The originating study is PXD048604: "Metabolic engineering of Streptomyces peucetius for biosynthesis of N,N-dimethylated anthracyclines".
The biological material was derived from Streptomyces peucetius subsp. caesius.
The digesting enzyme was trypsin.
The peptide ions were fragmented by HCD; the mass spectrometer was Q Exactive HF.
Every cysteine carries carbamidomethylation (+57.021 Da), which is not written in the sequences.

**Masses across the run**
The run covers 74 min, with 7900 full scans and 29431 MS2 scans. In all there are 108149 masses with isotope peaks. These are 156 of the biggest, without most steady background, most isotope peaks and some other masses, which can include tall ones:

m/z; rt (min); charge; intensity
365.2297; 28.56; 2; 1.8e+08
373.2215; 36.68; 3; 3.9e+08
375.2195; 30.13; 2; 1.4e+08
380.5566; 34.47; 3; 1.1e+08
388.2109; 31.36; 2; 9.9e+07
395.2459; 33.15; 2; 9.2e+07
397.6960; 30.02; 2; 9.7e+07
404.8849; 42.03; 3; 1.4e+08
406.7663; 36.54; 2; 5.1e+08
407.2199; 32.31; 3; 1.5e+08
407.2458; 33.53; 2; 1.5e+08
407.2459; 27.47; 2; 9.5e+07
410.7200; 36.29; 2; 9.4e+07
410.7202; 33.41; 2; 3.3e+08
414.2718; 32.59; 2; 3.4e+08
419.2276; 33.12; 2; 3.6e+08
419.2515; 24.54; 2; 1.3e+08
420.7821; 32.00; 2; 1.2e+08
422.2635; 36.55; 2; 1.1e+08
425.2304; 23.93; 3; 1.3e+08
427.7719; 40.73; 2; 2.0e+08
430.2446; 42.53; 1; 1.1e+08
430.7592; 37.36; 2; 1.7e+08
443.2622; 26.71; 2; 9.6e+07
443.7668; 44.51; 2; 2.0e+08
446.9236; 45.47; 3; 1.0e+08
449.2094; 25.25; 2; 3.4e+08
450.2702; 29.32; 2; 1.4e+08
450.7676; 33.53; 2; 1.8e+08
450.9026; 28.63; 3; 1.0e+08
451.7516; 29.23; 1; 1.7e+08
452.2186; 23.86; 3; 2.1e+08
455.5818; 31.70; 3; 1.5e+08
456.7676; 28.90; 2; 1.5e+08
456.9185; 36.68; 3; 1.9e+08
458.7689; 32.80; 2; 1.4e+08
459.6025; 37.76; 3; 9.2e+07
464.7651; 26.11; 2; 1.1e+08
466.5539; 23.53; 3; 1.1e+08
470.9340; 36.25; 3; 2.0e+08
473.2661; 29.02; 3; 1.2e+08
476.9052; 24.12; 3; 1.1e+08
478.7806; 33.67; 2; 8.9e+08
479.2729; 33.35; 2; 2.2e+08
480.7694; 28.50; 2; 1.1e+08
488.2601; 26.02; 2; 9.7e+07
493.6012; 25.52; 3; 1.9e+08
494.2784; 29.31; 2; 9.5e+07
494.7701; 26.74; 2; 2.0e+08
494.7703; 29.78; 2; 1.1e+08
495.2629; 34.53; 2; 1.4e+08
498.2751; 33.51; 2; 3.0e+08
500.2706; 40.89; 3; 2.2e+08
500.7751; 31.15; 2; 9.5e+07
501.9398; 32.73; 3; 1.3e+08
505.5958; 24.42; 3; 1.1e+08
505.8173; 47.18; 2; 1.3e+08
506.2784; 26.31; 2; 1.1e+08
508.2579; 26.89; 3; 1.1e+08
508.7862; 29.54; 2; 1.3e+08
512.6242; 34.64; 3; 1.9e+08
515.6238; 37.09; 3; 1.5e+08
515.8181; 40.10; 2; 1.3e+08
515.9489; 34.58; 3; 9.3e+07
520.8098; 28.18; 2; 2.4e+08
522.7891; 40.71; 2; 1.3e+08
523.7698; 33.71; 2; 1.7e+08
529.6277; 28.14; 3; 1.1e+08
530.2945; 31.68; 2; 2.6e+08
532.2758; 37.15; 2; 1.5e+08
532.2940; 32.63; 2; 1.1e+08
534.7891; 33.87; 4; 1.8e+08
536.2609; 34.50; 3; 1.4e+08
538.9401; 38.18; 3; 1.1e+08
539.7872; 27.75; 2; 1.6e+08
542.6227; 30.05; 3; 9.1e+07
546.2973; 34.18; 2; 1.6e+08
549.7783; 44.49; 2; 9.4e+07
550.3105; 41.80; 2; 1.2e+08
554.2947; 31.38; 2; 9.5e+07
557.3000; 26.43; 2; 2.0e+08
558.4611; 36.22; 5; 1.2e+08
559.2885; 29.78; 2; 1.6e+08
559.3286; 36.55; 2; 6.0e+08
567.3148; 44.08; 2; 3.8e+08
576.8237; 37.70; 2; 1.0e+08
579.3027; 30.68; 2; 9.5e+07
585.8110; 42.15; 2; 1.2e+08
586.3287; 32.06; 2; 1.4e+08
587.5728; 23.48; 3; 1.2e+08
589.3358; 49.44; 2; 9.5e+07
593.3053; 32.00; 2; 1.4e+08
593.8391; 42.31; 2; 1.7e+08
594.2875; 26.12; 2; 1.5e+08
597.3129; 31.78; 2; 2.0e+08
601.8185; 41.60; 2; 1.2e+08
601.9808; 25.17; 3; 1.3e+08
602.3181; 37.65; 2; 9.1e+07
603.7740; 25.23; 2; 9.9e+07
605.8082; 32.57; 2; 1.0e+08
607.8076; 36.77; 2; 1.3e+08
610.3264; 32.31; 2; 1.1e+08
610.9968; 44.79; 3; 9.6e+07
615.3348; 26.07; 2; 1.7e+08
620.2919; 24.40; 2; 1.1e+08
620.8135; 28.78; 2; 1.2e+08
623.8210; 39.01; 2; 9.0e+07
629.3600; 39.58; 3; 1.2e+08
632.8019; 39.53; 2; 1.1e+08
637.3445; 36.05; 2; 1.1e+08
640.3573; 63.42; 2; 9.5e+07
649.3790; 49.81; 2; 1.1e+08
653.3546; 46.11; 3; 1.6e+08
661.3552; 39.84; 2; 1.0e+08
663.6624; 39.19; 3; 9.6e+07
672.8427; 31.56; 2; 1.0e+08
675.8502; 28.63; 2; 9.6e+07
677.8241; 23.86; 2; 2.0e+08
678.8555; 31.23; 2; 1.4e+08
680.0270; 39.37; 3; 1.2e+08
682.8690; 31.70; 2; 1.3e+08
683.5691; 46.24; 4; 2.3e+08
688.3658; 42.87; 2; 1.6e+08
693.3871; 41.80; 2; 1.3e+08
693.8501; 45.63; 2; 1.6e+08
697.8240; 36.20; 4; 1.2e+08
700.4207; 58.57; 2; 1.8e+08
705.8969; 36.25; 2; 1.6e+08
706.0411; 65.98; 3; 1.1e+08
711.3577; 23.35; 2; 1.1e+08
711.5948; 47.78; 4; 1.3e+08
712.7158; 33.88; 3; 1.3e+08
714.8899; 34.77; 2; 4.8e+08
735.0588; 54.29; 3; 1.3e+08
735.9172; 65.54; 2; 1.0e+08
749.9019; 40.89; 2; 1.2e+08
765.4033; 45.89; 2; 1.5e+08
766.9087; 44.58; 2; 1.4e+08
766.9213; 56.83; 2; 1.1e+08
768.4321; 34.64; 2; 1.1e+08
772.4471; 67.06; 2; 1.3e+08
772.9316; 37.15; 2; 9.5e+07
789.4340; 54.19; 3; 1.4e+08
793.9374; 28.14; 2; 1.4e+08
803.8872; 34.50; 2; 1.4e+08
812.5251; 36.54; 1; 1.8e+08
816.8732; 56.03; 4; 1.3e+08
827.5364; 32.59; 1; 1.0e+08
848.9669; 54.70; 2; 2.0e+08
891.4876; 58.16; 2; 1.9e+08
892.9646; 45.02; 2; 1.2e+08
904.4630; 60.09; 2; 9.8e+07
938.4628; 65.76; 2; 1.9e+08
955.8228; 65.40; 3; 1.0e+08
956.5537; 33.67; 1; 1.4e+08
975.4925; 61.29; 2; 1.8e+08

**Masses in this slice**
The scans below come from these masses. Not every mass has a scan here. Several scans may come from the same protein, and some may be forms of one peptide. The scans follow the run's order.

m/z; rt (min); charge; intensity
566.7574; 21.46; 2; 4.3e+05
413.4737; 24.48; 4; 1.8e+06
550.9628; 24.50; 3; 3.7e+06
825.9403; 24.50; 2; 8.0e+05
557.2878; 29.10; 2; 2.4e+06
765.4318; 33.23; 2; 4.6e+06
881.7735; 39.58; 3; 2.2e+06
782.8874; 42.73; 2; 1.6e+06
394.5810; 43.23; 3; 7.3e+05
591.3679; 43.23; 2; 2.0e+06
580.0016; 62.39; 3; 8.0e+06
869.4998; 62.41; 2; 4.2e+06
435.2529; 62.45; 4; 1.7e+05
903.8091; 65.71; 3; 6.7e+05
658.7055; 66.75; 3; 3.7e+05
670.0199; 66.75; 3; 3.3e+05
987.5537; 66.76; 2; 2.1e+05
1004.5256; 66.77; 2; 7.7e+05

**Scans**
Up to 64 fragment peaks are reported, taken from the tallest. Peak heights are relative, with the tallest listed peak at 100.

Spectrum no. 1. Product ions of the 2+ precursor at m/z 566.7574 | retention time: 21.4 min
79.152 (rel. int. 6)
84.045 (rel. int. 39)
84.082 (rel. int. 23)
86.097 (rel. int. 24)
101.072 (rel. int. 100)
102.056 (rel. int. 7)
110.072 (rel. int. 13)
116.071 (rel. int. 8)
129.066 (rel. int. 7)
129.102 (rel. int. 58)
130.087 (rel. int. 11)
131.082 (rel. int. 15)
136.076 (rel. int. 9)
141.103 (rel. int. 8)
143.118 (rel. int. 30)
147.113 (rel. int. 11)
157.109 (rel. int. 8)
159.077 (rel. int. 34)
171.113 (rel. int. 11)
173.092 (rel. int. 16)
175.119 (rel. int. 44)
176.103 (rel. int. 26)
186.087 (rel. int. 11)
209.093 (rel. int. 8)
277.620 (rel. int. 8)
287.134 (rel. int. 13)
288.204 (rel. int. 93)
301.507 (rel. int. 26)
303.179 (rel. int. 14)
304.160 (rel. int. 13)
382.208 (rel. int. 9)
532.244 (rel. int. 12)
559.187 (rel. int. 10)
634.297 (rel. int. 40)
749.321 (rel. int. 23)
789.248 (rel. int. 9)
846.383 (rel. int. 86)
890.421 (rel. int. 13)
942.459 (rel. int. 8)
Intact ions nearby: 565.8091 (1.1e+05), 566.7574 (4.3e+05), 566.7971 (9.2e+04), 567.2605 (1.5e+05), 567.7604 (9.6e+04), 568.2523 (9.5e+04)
Best candidate: TGQPDACDIR
Probability correct: 99%
Fragment assignments: 175.119 -> y1, 288.204 -> y2, 634.297 -> y5, 749.321 -> y6, 846.383 -> y7, 159.077 -> b2, 287.134 -> b3, 157.109 -> y1-H2O, 131.082 -> a2, 186.087 -> internal GQ, 559.187 -> internal PDACD, 84.045 -> Q-NH3 immonium, 86.097 -> L/I immonium, 101.072 -> Q immonium

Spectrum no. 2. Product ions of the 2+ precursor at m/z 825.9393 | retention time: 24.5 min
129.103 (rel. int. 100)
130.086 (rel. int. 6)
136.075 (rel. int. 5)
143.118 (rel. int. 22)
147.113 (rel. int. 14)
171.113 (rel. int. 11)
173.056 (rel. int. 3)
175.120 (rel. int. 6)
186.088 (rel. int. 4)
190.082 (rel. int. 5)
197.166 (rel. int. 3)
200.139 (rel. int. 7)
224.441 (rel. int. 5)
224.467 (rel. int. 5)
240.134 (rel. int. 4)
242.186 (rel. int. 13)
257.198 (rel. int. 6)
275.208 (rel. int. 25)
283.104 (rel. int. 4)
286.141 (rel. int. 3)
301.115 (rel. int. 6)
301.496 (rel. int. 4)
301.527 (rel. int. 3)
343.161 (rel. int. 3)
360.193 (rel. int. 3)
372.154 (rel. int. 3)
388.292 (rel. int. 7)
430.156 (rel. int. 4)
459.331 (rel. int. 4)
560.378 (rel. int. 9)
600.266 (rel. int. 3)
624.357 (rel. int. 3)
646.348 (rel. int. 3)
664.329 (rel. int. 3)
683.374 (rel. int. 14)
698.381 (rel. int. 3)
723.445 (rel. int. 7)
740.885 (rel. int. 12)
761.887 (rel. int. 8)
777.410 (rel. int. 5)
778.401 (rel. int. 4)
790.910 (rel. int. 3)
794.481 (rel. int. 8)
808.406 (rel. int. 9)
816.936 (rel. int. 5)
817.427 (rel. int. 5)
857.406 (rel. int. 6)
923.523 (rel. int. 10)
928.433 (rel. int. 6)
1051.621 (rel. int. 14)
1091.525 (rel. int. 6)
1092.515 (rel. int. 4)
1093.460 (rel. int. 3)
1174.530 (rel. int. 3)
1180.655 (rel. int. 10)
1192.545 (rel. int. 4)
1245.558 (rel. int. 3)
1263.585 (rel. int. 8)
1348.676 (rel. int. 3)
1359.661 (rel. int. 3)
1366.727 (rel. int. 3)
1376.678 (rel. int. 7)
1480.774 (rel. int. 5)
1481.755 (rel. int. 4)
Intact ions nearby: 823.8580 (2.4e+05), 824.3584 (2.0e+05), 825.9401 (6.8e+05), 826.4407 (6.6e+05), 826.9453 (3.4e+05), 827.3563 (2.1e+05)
Best candidate: AVDGQEKEAYTALKK
Probability correct: 99%
Fragment assignments: 147.113 -> y1, 275.208 -> y2, 388.292 -> y3, 459.331 -> y4, 560.378 -> y5, 723.445 -> y6, 794.481 -> y7, 923.523 -> y8, 1051.621 -> y9, 1180.655 -> y10, 683.374 -> y12++, 1480.774 -> y13, 740.885 -> y13++, 171.113 -> b2, 286.141 -> b3, 343.161 -> b4, 600.266 -> b6, 857.406 -> b8, 928.433 -> b9, 1192.545 -> b11, 1263.585 -> b12, 1376.678 -> b13, 129.103 -> y1-H2O, 130.086 -> y1-NH3, 257.198 -> y2-H2O, 646.348 -> y11-NH3++, 1174.530 -> b11-H2O, 1245.558 -> b12-H2O, 1359.661 -> b13-NH3, 143.118 -> a2, 1348.676 -> a13, 816.936 -> precursor-H2O++, 817.427 -> precursor-NH3++, 173.056 -> internal DG, 186.088 -> internal GQ, 242.186 -> internal LK, 301.115 -> internal DGQ, 430.156 -> internal DGQE, 136.075 -> Y immonium

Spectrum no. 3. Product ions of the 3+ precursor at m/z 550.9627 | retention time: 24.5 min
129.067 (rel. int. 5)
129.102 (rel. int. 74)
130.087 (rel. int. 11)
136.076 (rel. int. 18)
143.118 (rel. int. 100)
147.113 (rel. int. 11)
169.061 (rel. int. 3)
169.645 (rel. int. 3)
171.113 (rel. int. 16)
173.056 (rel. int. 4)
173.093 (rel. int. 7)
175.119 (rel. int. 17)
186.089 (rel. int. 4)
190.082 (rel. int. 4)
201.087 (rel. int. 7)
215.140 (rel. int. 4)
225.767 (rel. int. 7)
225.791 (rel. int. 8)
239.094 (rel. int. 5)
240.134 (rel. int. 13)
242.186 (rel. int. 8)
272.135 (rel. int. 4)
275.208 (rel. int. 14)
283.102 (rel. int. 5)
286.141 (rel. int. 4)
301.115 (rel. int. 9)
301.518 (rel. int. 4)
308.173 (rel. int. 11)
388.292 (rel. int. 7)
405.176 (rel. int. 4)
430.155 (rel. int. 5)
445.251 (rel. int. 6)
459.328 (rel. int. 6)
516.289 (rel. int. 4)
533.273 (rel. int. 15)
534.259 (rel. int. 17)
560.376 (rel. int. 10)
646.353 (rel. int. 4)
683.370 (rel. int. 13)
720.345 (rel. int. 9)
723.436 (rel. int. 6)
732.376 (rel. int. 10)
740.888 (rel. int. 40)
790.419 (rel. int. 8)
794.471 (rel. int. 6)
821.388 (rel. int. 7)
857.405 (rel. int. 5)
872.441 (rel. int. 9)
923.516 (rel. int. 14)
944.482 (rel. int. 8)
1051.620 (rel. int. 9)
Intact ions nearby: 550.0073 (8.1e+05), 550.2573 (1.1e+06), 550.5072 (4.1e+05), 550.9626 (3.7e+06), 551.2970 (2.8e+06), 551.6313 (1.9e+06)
Same neutral mass as scan 2, at another charge and at about the same time. The peaks in common include scan 2's y4, y5, y6, y7, y8, y9, y12++ and y13++.
Best candidate: AVDGQEKEAYTALKK
Probability correct: 99%
Fragment assignments: 147.113 -> y1, 275.208 -> y2, 388.292 -> y3, 459.328 -> y4, 560.376 -> y5, 723.436 -> y6, 794.471 -> y7, 923.516 -> y8, 1051.620 -> y9, 683.370 -> y12++, 740.888 -> y13++, 790.419 -> y14++, 171.113 -> b2, 286.141 -> b3, 857.405 -> b8, 129.102 -> y1-H2O, 130.087 -> y1-NH3, 646.353 -> y11-NH3++, 732.376 -> y13-NH3++, 143.118 -> a2, 173.056 -> internal DG, 173.093 -> internal TA, 186.089 -> internal GQ, 201.087 -> internal EA, 242.186 -> internal LK, 301.115 -> internal DGQ, 430.155 -> internal DGQE, 136.076 -> Y immonium

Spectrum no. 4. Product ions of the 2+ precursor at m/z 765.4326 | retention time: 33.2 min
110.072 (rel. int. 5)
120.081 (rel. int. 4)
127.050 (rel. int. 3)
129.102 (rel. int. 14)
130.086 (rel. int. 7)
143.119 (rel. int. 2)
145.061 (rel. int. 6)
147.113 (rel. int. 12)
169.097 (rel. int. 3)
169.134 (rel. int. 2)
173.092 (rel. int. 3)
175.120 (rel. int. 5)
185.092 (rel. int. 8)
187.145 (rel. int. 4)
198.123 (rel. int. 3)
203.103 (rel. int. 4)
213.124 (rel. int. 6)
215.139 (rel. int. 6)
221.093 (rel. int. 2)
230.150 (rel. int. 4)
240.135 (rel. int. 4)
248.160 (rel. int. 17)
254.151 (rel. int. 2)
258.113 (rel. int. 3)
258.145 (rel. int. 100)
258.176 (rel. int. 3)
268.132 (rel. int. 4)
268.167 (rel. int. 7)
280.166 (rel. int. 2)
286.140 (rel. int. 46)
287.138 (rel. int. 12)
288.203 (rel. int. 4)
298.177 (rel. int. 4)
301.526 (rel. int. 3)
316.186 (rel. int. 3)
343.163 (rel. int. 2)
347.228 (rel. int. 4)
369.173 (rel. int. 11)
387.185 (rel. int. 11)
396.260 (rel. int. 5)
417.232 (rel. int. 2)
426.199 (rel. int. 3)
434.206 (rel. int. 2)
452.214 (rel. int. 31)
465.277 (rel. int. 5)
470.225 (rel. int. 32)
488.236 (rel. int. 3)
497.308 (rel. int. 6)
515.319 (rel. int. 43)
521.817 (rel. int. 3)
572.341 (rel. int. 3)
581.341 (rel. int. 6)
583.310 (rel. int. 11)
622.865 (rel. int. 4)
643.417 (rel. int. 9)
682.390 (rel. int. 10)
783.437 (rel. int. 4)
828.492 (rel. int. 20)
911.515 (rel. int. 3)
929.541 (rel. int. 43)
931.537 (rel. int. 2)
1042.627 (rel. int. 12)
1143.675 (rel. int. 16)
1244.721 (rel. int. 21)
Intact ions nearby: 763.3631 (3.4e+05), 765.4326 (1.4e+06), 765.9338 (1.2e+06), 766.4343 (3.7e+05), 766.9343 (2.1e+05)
Best candidate: GDITTIAITALGDLR
Probability correct: 65%
Fragment assignments: 175.120 -> y1, 288.203 -> y2, 929.541 -> y9, 465.277 -> y9++, 1042.627 -> y10, 521.817 -> y10++, 1143.675 -> y11, 572.341 -> y11++, 1244.721 -> y12, 622.865 -> y12++, 286.140 -> b3, 387.185 -> b4, 488.236 -> b5, 268.132 -> b3-H2O, 470.225 -> b5-H2O, 583.310 -> b6-H2O, 145.061 -> a2, 258.145 -> a3, 173.092 -> internal TA, 185.092 -> internal TT-H2O, 187.145 -> internal IT-CO, 203.103 -> internal TT, 215.139 -> internal IT, 298.177 -> internal ITT-H2O, 316.186 -> internal ITT

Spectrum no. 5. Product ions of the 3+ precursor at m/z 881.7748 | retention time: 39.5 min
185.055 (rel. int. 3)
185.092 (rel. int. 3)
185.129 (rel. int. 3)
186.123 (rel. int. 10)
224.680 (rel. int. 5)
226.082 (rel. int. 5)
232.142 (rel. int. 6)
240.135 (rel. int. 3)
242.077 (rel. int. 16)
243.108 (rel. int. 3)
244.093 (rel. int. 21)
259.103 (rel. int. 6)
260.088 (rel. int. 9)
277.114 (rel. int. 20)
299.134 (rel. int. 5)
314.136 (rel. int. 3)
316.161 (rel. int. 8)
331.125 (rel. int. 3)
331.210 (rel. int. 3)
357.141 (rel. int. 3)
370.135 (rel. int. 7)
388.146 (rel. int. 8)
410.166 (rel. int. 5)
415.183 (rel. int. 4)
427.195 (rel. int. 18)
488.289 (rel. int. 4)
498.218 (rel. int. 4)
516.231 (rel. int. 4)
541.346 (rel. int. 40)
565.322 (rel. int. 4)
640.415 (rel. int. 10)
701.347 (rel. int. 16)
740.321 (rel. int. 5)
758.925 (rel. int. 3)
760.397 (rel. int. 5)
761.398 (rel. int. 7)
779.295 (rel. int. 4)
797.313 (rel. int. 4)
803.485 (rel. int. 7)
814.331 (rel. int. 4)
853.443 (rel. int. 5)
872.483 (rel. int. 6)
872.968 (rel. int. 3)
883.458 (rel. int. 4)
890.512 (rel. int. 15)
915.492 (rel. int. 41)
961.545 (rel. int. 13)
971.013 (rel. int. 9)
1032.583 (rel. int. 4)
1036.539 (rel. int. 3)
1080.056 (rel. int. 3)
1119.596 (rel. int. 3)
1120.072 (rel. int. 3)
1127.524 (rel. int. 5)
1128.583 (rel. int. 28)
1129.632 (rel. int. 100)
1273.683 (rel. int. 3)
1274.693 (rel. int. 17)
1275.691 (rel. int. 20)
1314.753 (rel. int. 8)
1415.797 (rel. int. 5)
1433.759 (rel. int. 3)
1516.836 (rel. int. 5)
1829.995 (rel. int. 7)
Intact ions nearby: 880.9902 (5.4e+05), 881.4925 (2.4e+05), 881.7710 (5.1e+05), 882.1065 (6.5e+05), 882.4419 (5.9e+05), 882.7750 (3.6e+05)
Best candidate: GSDQPSNQPTDTTGKPAASYVPLVGR
Probability correct: 99%
Fragment assignments: 232.142 -> y2, 331.210 -> y3, 541.346 -> y5, 640.415 -> y6, 803.485 -> y7, 890.512 -> y8, 961.545 -> y9, 1032.583 -> y10, 1129.632 -> y11, 565.322 -> y11++, 1314.753 -> y13, 1415.797 -> y14, 1516.836 -> y15, 758.925 -> y15++, 915.492 -> y18++, 1036.539 -> y20++, 1080.056 -> y21++, 1128.583 -> y22++, 260.088 -> b3, 388.146 -> b4, 814.331 -> b8, 971.013 -> y19-NH3++, 1120.072 -> y22-NH3++, 242.077 -> b3-H2O, 370.135 -> b4-H2O, 797.313 -> b8-NH3, 185.092 -> internal PS, 186.123 -> internal GK, 240.135 -> internal PAA, 243.108 -> internal NQ, 244.093 -> internal DQ, 299.134 -> internal PSN, 314.136 -> internal PTD, 331.125 -> internal SDQ, 415.183 -> internal PTDT, 427.195 -> internal QPSN, 516.231 -> internal PTDTT

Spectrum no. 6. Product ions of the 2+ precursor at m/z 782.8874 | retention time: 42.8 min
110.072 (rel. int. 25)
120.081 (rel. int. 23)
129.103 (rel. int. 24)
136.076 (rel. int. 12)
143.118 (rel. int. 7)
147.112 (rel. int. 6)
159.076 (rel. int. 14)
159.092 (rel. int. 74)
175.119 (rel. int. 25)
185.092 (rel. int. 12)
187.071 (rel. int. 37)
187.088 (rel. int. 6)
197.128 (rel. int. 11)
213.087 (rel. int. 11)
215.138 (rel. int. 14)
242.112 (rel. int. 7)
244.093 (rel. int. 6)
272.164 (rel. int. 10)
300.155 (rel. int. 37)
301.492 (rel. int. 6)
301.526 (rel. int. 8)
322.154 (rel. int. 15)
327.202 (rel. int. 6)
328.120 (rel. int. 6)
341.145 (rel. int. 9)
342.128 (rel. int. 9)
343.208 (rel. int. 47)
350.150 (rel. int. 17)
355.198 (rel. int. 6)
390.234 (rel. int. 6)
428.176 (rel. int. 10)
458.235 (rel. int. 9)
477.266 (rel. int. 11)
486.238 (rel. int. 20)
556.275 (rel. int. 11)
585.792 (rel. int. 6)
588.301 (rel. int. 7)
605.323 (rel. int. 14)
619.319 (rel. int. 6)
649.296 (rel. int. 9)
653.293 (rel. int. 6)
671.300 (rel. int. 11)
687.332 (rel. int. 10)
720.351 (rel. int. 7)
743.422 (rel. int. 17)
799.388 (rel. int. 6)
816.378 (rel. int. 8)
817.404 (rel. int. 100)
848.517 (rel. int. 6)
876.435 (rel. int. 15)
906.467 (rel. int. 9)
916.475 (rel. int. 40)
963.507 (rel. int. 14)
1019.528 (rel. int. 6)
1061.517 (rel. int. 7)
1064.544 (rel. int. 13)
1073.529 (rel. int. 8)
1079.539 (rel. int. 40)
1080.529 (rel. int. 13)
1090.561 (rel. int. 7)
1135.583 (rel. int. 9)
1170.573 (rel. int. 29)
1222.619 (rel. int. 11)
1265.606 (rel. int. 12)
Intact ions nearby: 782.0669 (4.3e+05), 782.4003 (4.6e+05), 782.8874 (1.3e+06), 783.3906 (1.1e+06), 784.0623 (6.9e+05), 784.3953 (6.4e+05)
Best candidate: no confident match

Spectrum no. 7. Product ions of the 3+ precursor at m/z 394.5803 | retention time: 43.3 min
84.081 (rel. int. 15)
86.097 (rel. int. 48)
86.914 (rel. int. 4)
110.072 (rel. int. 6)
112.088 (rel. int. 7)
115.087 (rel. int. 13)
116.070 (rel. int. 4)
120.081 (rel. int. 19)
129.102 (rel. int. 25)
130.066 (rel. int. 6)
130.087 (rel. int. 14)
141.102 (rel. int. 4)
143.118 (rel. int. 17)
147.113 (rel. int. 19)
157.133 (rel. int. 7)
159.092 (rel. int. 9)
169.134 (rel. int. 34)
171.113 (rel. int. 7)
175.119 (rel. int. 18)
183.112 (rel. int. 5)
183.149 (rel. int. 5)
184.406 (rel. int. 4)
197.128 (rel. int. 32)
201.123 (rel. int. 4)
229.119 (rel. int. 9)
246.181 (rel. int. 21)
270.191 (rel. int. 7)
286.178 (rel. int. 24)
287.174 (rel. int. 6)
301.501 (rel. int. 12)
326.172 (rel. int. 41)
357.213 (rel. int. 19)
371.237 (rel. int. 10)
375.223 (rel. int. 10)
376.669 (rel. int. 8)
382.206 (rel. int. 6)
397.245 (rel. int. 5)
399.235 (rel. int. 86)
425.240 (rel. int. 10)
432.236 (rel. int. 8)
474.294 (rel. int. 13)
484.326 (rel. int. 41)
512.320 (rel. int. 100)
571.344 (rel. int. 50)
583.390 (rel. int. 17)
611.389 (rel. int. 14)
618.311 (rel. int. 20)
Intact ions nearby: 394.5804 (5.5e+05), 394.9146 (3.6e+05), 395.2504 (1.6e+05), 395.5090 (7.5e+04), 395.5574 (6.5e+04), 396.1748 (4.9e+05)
Best candidate: RLELVPVEVK
Probability correct: 99%
Source protein: SMI1/KNR4 family protein (OGH68_14430, A0ABY6I6L0)
Fragment assignments: 147.113 -> y1, 246.181 -> y2, 375.223 -> y3, 474.294 -> y4, 571.344 -> y5, 286.178 -> y5++, 270.191 -> b2, 399.235 -> b3, 512.320 -> b4, 611.389 -> b5, 129.102 -> y1-H2O, 130.087 -> y1-NH3, 357.213 -> y3-H2O, 382.206 -> b3-NH3, 371.237 -> a3, 484.326 -> a4, 583.390 -> a5, 169.134 -> internal VP-CO, 197.128 -> internal VP, 201.123 -> internal VE-CO, 229.119 -> internal VE, 326.172 -> internal PVE, 425.240 -> internal VPVE, 84.081 -> K-NH3 immonium, 86.097 -> L/I immonium, 112.088 -> R-NH3 immonium

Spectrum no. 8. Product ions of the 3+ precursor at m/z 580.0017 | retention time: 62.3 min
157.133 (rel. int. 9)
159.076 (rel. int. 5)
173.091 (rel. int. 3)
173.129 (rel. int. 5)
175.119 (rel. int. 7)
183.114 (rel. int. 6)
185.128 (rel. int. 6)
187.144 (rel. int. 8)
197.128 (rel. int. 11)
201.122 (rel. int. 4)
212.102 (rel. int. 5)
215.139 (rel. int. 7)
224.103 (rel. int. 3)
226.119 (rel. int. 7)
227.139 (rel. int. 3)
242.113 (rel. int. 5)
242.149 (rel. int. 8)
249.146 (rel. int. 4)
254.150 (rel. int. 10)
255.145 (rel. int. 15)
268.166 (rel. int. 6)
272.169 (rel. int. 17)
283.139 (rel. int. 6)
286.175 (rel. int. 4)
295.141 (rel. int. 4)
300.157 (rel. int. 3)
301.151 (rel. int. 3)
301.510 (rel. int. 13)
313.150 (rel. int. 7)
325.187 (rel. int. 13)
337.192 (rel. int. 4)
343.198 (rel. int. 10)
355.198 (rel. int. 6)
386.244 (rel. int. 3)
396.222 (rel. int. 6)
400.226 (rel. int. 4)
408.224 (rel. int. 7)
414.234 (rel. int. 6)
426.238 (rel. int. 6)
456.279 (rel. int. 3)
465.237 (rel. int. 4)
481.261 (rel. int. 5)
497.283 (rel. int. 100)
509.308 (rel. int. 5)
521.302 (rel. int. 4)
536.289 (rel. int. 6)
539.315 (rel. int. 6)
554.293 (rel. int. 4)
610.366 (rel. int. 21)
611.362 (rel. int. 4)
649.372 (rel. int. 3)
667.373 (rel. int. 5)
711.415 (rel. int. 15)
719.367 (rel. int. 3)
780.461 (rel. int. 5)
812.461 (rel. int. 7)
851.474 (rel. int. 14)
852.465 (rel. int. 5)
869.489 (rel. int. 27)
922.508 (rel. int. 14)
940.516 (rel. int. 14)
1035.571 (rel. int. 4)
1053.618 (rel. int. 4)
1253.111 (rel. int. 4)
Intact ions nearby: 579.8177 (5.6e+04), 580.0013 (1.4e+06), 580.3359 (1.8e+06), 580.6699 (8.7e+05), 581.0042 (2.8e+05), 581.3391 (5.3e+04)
Best candidate: GALTALSALAGTTLPQPR
Probability correct: 99%
Fragment assignments: 175.119 -> y1, 272.169 -> y2, 400.226 -> y3, 497.283 -> y4, 249.146 -> y4++, 610.366 -> y5, 711.415 -> y6, 812.461 -> y7, 869.489 -> y8, 940.516 -> y9, 1053.618 -> y10, 242.149 -> b3, 343.198 -> b4, 414.234 -> b5, 255.145 -> y2-NH3, 851.474 -> y8-H2O, 852.465 -> y8-NH3, 426.238 -> y8-H2O++, 922.508 -> y9-H2O, 325.187 -> b4-H2O, 396.222 -> b5-H2O, 509.308 -> b6-H2O, 667.373 -> b8-H2O, 780.461 -> b9-H2O, 157.133 -> internal AL-CO, 159.076 -> internal SA, 173.091 -> internal TA, 173.129 -> internal LS-CO, 183.114 -> internal LS-H2O, 185.128 -> internal AL, 187.144 -> internal LT-CO, 197.128 -> internal LT-H2O, 201.122 -> internal LS, 215.139 -> internal LT, 226.119 -> internal PQ, 268.166 -> internal ALT-H2O, 286.175 -> internal ALT

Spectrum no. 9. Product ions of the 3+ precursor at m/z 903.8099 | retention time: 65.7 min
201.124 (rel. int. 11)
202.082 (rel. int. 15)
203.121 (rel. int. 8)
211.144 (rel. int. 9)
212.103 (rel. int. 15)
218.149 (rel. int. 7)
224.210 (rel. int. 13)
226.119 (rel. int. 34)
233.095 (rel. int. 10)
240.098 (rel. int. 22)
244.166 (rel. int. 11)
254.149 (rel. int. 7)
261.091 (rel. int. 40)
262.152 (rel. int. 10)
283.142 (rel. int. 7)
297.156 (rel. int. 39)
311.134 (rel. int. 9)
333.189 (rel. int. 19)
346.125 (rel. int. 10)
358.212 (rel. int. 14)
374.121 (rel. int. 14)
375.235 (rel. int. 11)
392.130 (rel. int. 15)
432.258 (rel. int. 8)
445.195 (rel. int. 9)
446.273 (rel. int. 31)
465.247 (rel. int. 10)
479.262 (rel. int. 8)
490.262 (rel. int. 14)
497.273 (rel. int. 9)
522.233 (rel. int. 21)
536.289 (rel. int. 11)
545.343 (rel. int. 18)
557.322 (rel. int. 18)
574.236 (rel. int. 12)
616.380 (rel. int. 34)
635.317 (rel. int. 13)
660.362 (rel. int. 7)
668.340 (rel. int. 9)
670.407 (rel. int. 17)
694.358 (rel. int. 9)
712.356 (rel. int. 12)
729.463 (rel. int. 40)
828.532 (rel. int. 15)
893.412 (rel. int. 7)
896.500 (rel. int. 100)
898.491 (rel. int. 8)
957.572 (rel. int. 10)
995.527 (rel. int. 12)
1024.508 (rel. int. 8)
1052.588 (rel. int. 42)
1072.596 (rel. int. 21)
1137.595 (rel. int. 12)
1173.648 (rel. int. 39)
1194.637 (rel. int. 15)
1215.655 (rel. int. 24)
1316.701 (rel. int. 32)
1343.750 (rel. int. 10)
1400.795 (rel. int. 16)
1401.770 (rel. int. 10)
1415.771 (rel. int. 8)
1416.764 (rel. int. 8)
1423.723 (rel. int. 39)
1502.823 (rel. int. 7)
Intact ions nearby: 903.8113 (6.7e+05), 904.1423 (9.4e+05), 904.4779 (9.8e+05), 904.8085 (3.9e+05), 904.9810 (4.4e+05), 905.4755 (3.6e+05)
Best candidate: TVPQAPAAGTAQDTGGLTDEVIAVLASR
Probability correct: 99%
Fragment assignments: 262.152 -> y2, 333.189 -> y3, 446.273 -> y4, 545.343 -> y5, 616.380 -> y6, 729.463 -> y7, 828.532 -> y8, 957.572 -> y9, 1072.596 -> y10, 1173.648 -> y11, 1343.750 -> y13, 201.124 -> b2, 497.273 -> b5, 479.262 -> b5-H2O, 297.156 -> internal PQA, 346.125 -> internal TDE, 445.195 -> internal TDEV, 465.247 -> internal PQAPA

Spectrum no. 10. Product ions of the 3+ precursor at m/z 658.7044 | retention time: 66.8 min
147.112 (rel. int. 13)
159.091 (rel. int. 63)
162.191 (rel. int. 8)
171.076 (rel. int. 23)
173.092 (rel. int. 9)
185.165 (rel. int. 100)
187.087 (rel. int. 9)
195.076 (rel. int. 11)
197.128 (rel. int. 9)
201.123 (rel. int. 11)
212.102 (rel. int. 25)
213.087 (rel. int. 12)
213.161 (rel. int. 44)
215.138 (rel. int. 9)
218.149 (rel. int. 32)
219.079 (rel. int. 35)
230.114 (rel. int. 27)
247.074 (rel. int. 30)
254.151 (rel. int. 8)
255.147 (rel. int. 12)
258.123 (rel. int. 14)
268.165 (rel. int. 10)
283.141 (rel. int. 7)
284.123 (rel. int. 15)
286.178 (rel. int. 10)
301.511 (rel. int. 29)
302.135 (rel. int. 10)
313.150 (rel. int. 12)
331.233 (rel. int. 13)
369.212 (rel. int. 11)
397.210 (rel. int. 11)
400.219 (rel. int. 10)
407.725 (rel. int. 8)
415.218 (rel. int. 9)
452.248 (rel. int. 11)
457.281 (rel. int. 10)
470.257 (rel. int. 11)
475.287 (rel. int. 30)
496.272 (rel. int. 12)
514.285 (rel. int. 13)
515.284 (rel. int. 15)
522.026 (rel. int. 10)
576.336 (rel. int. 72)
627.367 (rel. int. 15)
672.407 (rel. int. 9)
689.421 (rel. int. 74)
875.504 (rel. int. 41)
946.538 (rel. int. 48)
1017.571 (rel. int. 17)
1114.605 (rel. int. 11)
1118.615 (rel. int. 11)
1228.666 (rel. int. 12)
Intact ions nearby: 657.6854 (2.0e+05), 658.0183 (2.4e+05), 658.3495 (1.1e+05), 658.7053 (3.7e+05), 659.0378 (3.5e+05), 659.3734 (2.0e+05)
Best candidate: LVETALTQTAAWLTGSLAK
Probability correct: 99%
Fragment assignments: 147.112 -> y1, 218.149 -> y2, 331.233 -> y3, 475.287 -> y5, 576.336 -> y6, 689.421 -> y7, 875.504 -> y8, 946.538 -> y9, 1017.571 -> y10, 1118.615 -> y11, 213.161 -> b2, 514.285 -> b5, 627.367 -> b6, 201.123 -> y2-NH3, 457.281 -> y5-H2O, 1228.666 -> y12-H2O, 496.272 -> b5-H2O, 185.165 -> a2, 173.092 -> internal TA, 197.128 -> internal LT-H2O, 212.102 -> internal TQ-H2O, 215.138 -> internal LT, 230.114 -> internal TQ, 258.123 -> internal AW, 268.165 -> internal TAL-H2O, 284.123 -> internal ETA-H2O, 286.178 -> internal TAL, 302.135 -> internal ETA, 415.218 -> internal ETAL, 159.091 -> W immonium

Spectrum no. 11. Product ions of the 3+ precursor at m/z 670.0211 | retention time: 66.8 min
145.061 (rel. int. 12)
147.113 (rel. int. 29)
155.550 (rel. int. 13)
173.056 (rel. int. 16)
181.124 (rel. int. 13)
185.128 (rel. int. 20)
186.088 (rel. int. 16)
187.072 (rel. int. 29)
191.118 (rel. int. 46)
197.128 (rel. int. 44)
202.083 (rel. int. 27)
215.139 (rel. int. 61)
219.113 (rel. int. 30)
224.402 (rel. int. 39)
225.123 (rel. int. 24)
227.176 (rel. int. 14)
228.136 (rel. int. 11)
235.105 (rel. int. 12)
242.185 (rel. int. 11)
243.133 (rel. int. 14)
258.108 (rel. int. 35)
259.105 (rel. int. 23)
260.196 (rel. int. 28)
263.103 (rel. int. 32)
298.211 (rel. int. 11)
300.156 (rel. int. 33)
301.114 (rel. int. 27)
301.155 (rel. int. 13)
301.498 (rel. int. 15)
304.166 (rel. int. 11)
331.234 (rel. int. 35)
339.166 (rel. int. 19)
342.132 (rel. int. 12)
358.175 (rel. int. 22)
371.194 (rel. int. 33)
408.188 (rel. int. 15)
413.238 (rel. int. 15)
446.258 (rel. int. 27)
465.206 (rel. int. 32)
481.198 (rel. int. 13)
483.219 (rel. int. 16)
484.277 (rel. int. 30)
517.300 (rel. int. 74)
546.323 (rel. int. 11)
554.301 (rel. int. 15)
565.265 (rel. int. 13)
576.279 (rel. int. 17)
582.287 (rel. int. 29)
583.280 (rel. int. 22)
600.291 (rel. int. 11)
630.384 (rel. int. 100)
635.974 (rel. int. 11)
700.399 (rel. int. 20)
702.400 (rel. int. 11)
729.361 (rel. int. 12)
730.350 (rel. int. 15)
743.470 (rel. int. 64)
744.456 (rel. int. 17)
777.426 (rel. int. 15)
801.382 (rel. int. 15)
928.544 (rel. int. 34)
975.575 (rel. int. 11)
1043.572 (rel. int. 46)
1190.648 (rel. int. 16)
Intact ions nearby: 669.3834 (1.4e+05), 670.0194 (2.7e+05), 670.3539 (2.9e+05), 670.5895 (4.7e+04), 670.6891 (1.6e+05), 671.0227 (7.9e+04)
Best candidate: EINSGVFAFDGQLLADALK
Probability correct: 99%
Fragment assignments: 147.113 -> y1, 260.196 -> y2, 331.234 -> y3, 446.258 -> y4, 517.300 -> y5, 630.384 -> y6, 743.470 -> y7, 928.544 -> y9, 1043.572 -> y10, 1190.648 -> y11, 243.133 -> b2, 600.291 -> b6, 242.185 -> y2-H2O, 225.123 -> b2-H2O, 339.166 -> b3-H2O, 483.219 -> b5-H2O, 582.287 -> b6-H2O, 583.280 -> b6-NH3, 729.361 -> b7-H2O, 730.350 -> b7-NH3, 801.382 -> b8-NH3, 215.139 -> a2, 145.061 -> internal SG, 173.056 -> internal DG, 185.128 -> internal LA, 186.088 -> internal GQ, 187.072 -> internal AD, 191.118 -> internal FA-CO, 202.083 -> internal NS, 219.113 -> internal FA, 227.176 -> internal LL, 228.136 -> internal IN, 258.108 -> internal ADA, 259.105 -> internal NSG, 263.103 -> internal FD, 298.211 -> internal LLA, 300.156 -> internal LAD, 301.114 -> internal DGQ, 304.166 -> internal GVF, 358.175 -> internal NSGV, 371.194 -> internal LADA, 413.238 -> internal LLAD

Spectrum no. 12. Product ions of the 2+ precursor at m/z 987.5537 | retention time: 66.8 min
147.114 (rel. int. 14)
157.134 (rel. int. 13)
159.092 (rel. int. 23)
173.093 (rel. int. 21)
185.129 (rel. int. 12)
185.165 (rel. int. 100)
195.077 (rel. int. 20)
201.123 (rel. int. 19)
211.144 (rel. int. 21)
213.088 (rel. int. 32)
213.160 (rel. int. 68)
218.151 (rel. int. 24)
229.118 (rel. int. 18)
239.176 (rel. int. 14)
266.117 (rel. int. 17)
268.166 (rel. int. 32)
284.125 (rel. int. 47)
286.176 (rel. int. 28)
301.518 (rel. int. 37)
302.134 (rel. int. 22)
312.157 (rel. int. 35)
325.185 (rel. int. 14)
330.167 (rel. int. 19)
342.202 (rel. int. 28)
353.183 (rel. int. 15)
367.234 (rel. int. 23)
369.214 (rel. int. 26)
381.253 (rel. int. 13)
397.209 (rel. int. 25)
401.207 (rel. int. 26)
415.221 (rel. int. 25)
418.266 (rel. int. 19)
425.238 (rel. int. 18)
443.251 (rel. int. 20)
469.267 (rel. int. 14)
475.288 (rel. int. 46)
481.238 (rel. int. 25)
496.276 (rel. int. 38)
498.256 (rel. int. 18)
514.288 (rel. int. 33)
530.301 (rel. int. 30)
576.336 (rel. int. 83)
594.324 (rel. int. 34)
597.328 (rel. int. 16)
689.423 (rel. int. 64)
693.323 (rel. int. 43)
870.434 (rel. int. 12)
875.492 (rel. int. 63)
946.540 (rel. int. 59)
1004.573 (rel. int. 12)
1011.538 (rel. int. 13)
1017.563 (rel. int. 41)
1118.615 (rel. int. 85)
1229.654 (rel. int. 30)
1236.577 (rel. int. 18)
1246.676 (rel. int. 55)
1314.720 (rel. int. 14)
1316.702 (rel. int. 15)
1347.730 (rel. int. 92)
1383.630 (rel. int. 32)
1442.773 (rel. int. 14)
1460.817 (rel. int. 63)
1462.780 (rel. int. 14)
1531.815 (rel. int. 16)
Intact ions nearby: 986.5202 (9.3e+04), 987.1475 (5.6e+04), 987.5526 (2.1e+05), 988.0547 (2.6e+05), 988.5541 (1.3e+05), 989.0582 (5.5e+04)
The same neutral mass as scan 10, in a different charge state and at about the same time. Recurring here: scan 10's y2, y5, y6, y7, y8, y9, y10 and y11.
Best candidate: LVETALTQTAAWLTGSLAK
Probability correct: 99%
Fragment assignments: 147.114 -> y1, 218.151 -> y2, 418.266 -> y4, 475.288 -> y5, 576.336 -> y6, 689.423 -> y7, 875.492 -> y8, 946.540 -> y9, 1017.563 -> y10, 1118.615 -> y11, 1246.676 -> y12, 1347.730 -> y13, 1460.817 -> y14, 213.160 -> b2, 342.202 -> b3, 443.251 -> b4, 514.288 -> b5, 201.123 -> y2-NH3, 1229.654 -> y12-NH3, 425.238 -> b4-H2O, 496.276 -> b5-H2O, 1011.538 -> b10-NH3, 185.165 -> a2, 157.134 -> internal AL-CO, 173.093 -> internal TA, 185.129 -> internal AL, 229.118 -> internal VE, 268.166 -> internal TAL-H2O, 284.125 -> internal ETA-H2O, 286.176 -> internal TAL, 302.134 -> internal ETA, 312.157 -> internal VET-H2O, 330.167 -> internal VET, 401.207 -> internal VETA, 415.221 -> internal ETAL, 159.092 -> W immonium

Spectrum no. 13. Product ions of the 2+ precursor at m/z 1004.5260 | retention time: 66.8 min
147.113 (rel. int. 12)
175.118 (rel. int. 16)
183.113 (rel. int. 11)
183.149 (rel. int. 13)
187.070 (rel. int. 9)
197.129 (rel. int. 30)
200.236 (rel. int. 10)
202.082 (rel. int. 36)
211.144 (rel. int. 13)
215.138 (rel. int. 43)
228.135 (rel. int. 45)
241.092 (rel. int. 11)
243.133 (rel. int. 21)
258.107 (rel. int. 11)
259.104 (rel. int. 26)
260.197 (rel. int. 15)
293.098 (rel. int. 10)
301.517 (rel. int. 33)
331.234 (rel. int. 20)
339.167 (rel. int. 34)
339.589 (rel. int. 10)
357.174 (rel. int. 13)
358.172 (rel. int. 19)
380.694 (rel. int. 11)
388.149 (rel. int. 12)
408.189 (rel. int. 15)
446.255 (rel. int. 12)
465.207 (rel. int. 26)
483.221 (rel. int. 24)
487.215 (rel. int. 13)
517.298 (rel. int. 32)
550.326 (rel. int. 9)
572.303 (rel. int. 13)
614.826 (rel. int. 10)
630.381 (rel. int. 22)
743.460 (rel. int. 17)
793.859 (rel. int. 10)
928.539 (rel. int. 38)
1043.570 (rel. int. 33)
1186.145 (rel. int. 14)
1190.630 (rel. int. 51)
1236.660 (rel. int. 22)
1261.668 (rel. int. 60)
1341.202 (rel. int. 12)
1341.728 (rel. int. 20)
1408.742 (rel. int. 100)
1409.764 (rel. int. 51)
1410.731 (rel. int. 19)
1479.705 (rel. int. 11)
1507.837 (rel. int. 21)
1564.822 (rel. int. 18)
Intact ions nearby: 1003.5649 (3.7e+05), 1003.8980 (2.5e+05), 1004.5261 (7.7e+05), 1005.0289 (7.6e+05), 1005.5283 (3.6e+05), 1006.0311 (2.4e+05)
The same neutral mass as scan 11, in a different charge state and at about the same time. Recurring here: scan 11's y3, y4, y5, y6, y7, y9, y10 and y11.
Best candidate: EINSGVFAFDGQLLADALK
Probability correct: 99%
Fragment assignments: 147.113 -> y1, 260.197 -> y2, 331.234 -> y3, 446.255 -> y4, 517.298 -> y5, 630.381 -> y6, 743.460 -> y7, 928.539 -> y9, 1043.570 -> y10, 1190.630 -> y11, 1261.668 -> y12, 1408.742 -> y13, 1507.837 -> y14, 1564.822 -> y15, 243.133 -> b2, 357.174 -> b3, 339.167 -> b3-H2O, 483.221 -> b5-H2O, 215.138 -> a2, 187.070 -> internal AD, 202.082 -> internal NS, 228.135 -> internal IN, 241.092 -> internal NSG-H2O, 258.107 -> internal ADA, 259.104 -> internal NSG, 358.172 -> internal NSGV

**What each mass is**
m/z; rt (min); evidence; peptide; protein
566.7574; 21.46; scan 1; TGQPDACDIR; -
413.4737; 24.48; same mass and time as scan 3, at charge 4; AVDGQEKEAYTALKK; -
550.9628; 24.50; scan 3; AVDGQEKEAYTALKK; -
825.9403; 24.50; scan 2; AVDGQEKEAYTALKK; -
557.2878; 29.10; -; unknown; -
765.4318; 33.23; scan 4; GDITTIAITALGDLR (uncertain); -
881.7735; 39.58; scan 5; GSDQPSNQPTDTTGKPAASYVPLVGR; -
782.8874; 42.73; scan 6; unknown; -
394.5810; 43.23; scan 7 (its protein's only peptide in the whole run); RLELVPVEVK; SMI1/KNR4 family protein (A0ABY6I6L0) (rests on one peptide)
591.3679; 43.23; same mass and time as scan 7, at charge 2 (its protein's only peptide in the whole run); RLELVPVEVK; SMI1/KNR4 family protein (A0ABY6I6L0) (rests on one peptide)
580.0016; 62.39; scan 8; GALTALSALAGTTLPQPR; -
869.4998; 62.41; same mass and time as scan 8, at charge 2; GALTALSALAGTTLPQPR; -
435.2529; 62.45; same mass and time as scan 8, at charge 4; GALTALSALAGTTLPQPR; -
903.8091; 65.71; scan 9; TVPQAPAAGTAQDTGGLTDEVIAVLASR; -
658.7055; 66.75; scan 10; LVETALTQTAAWLTGSLAK; -
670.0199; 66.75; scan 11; EINSGVFAFDGQLLADALK; -
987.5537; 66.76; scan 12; LVETALTQTAAWLTGSLAK; -
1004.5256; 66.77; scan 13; EINSGVFAFDGQLLADALK; -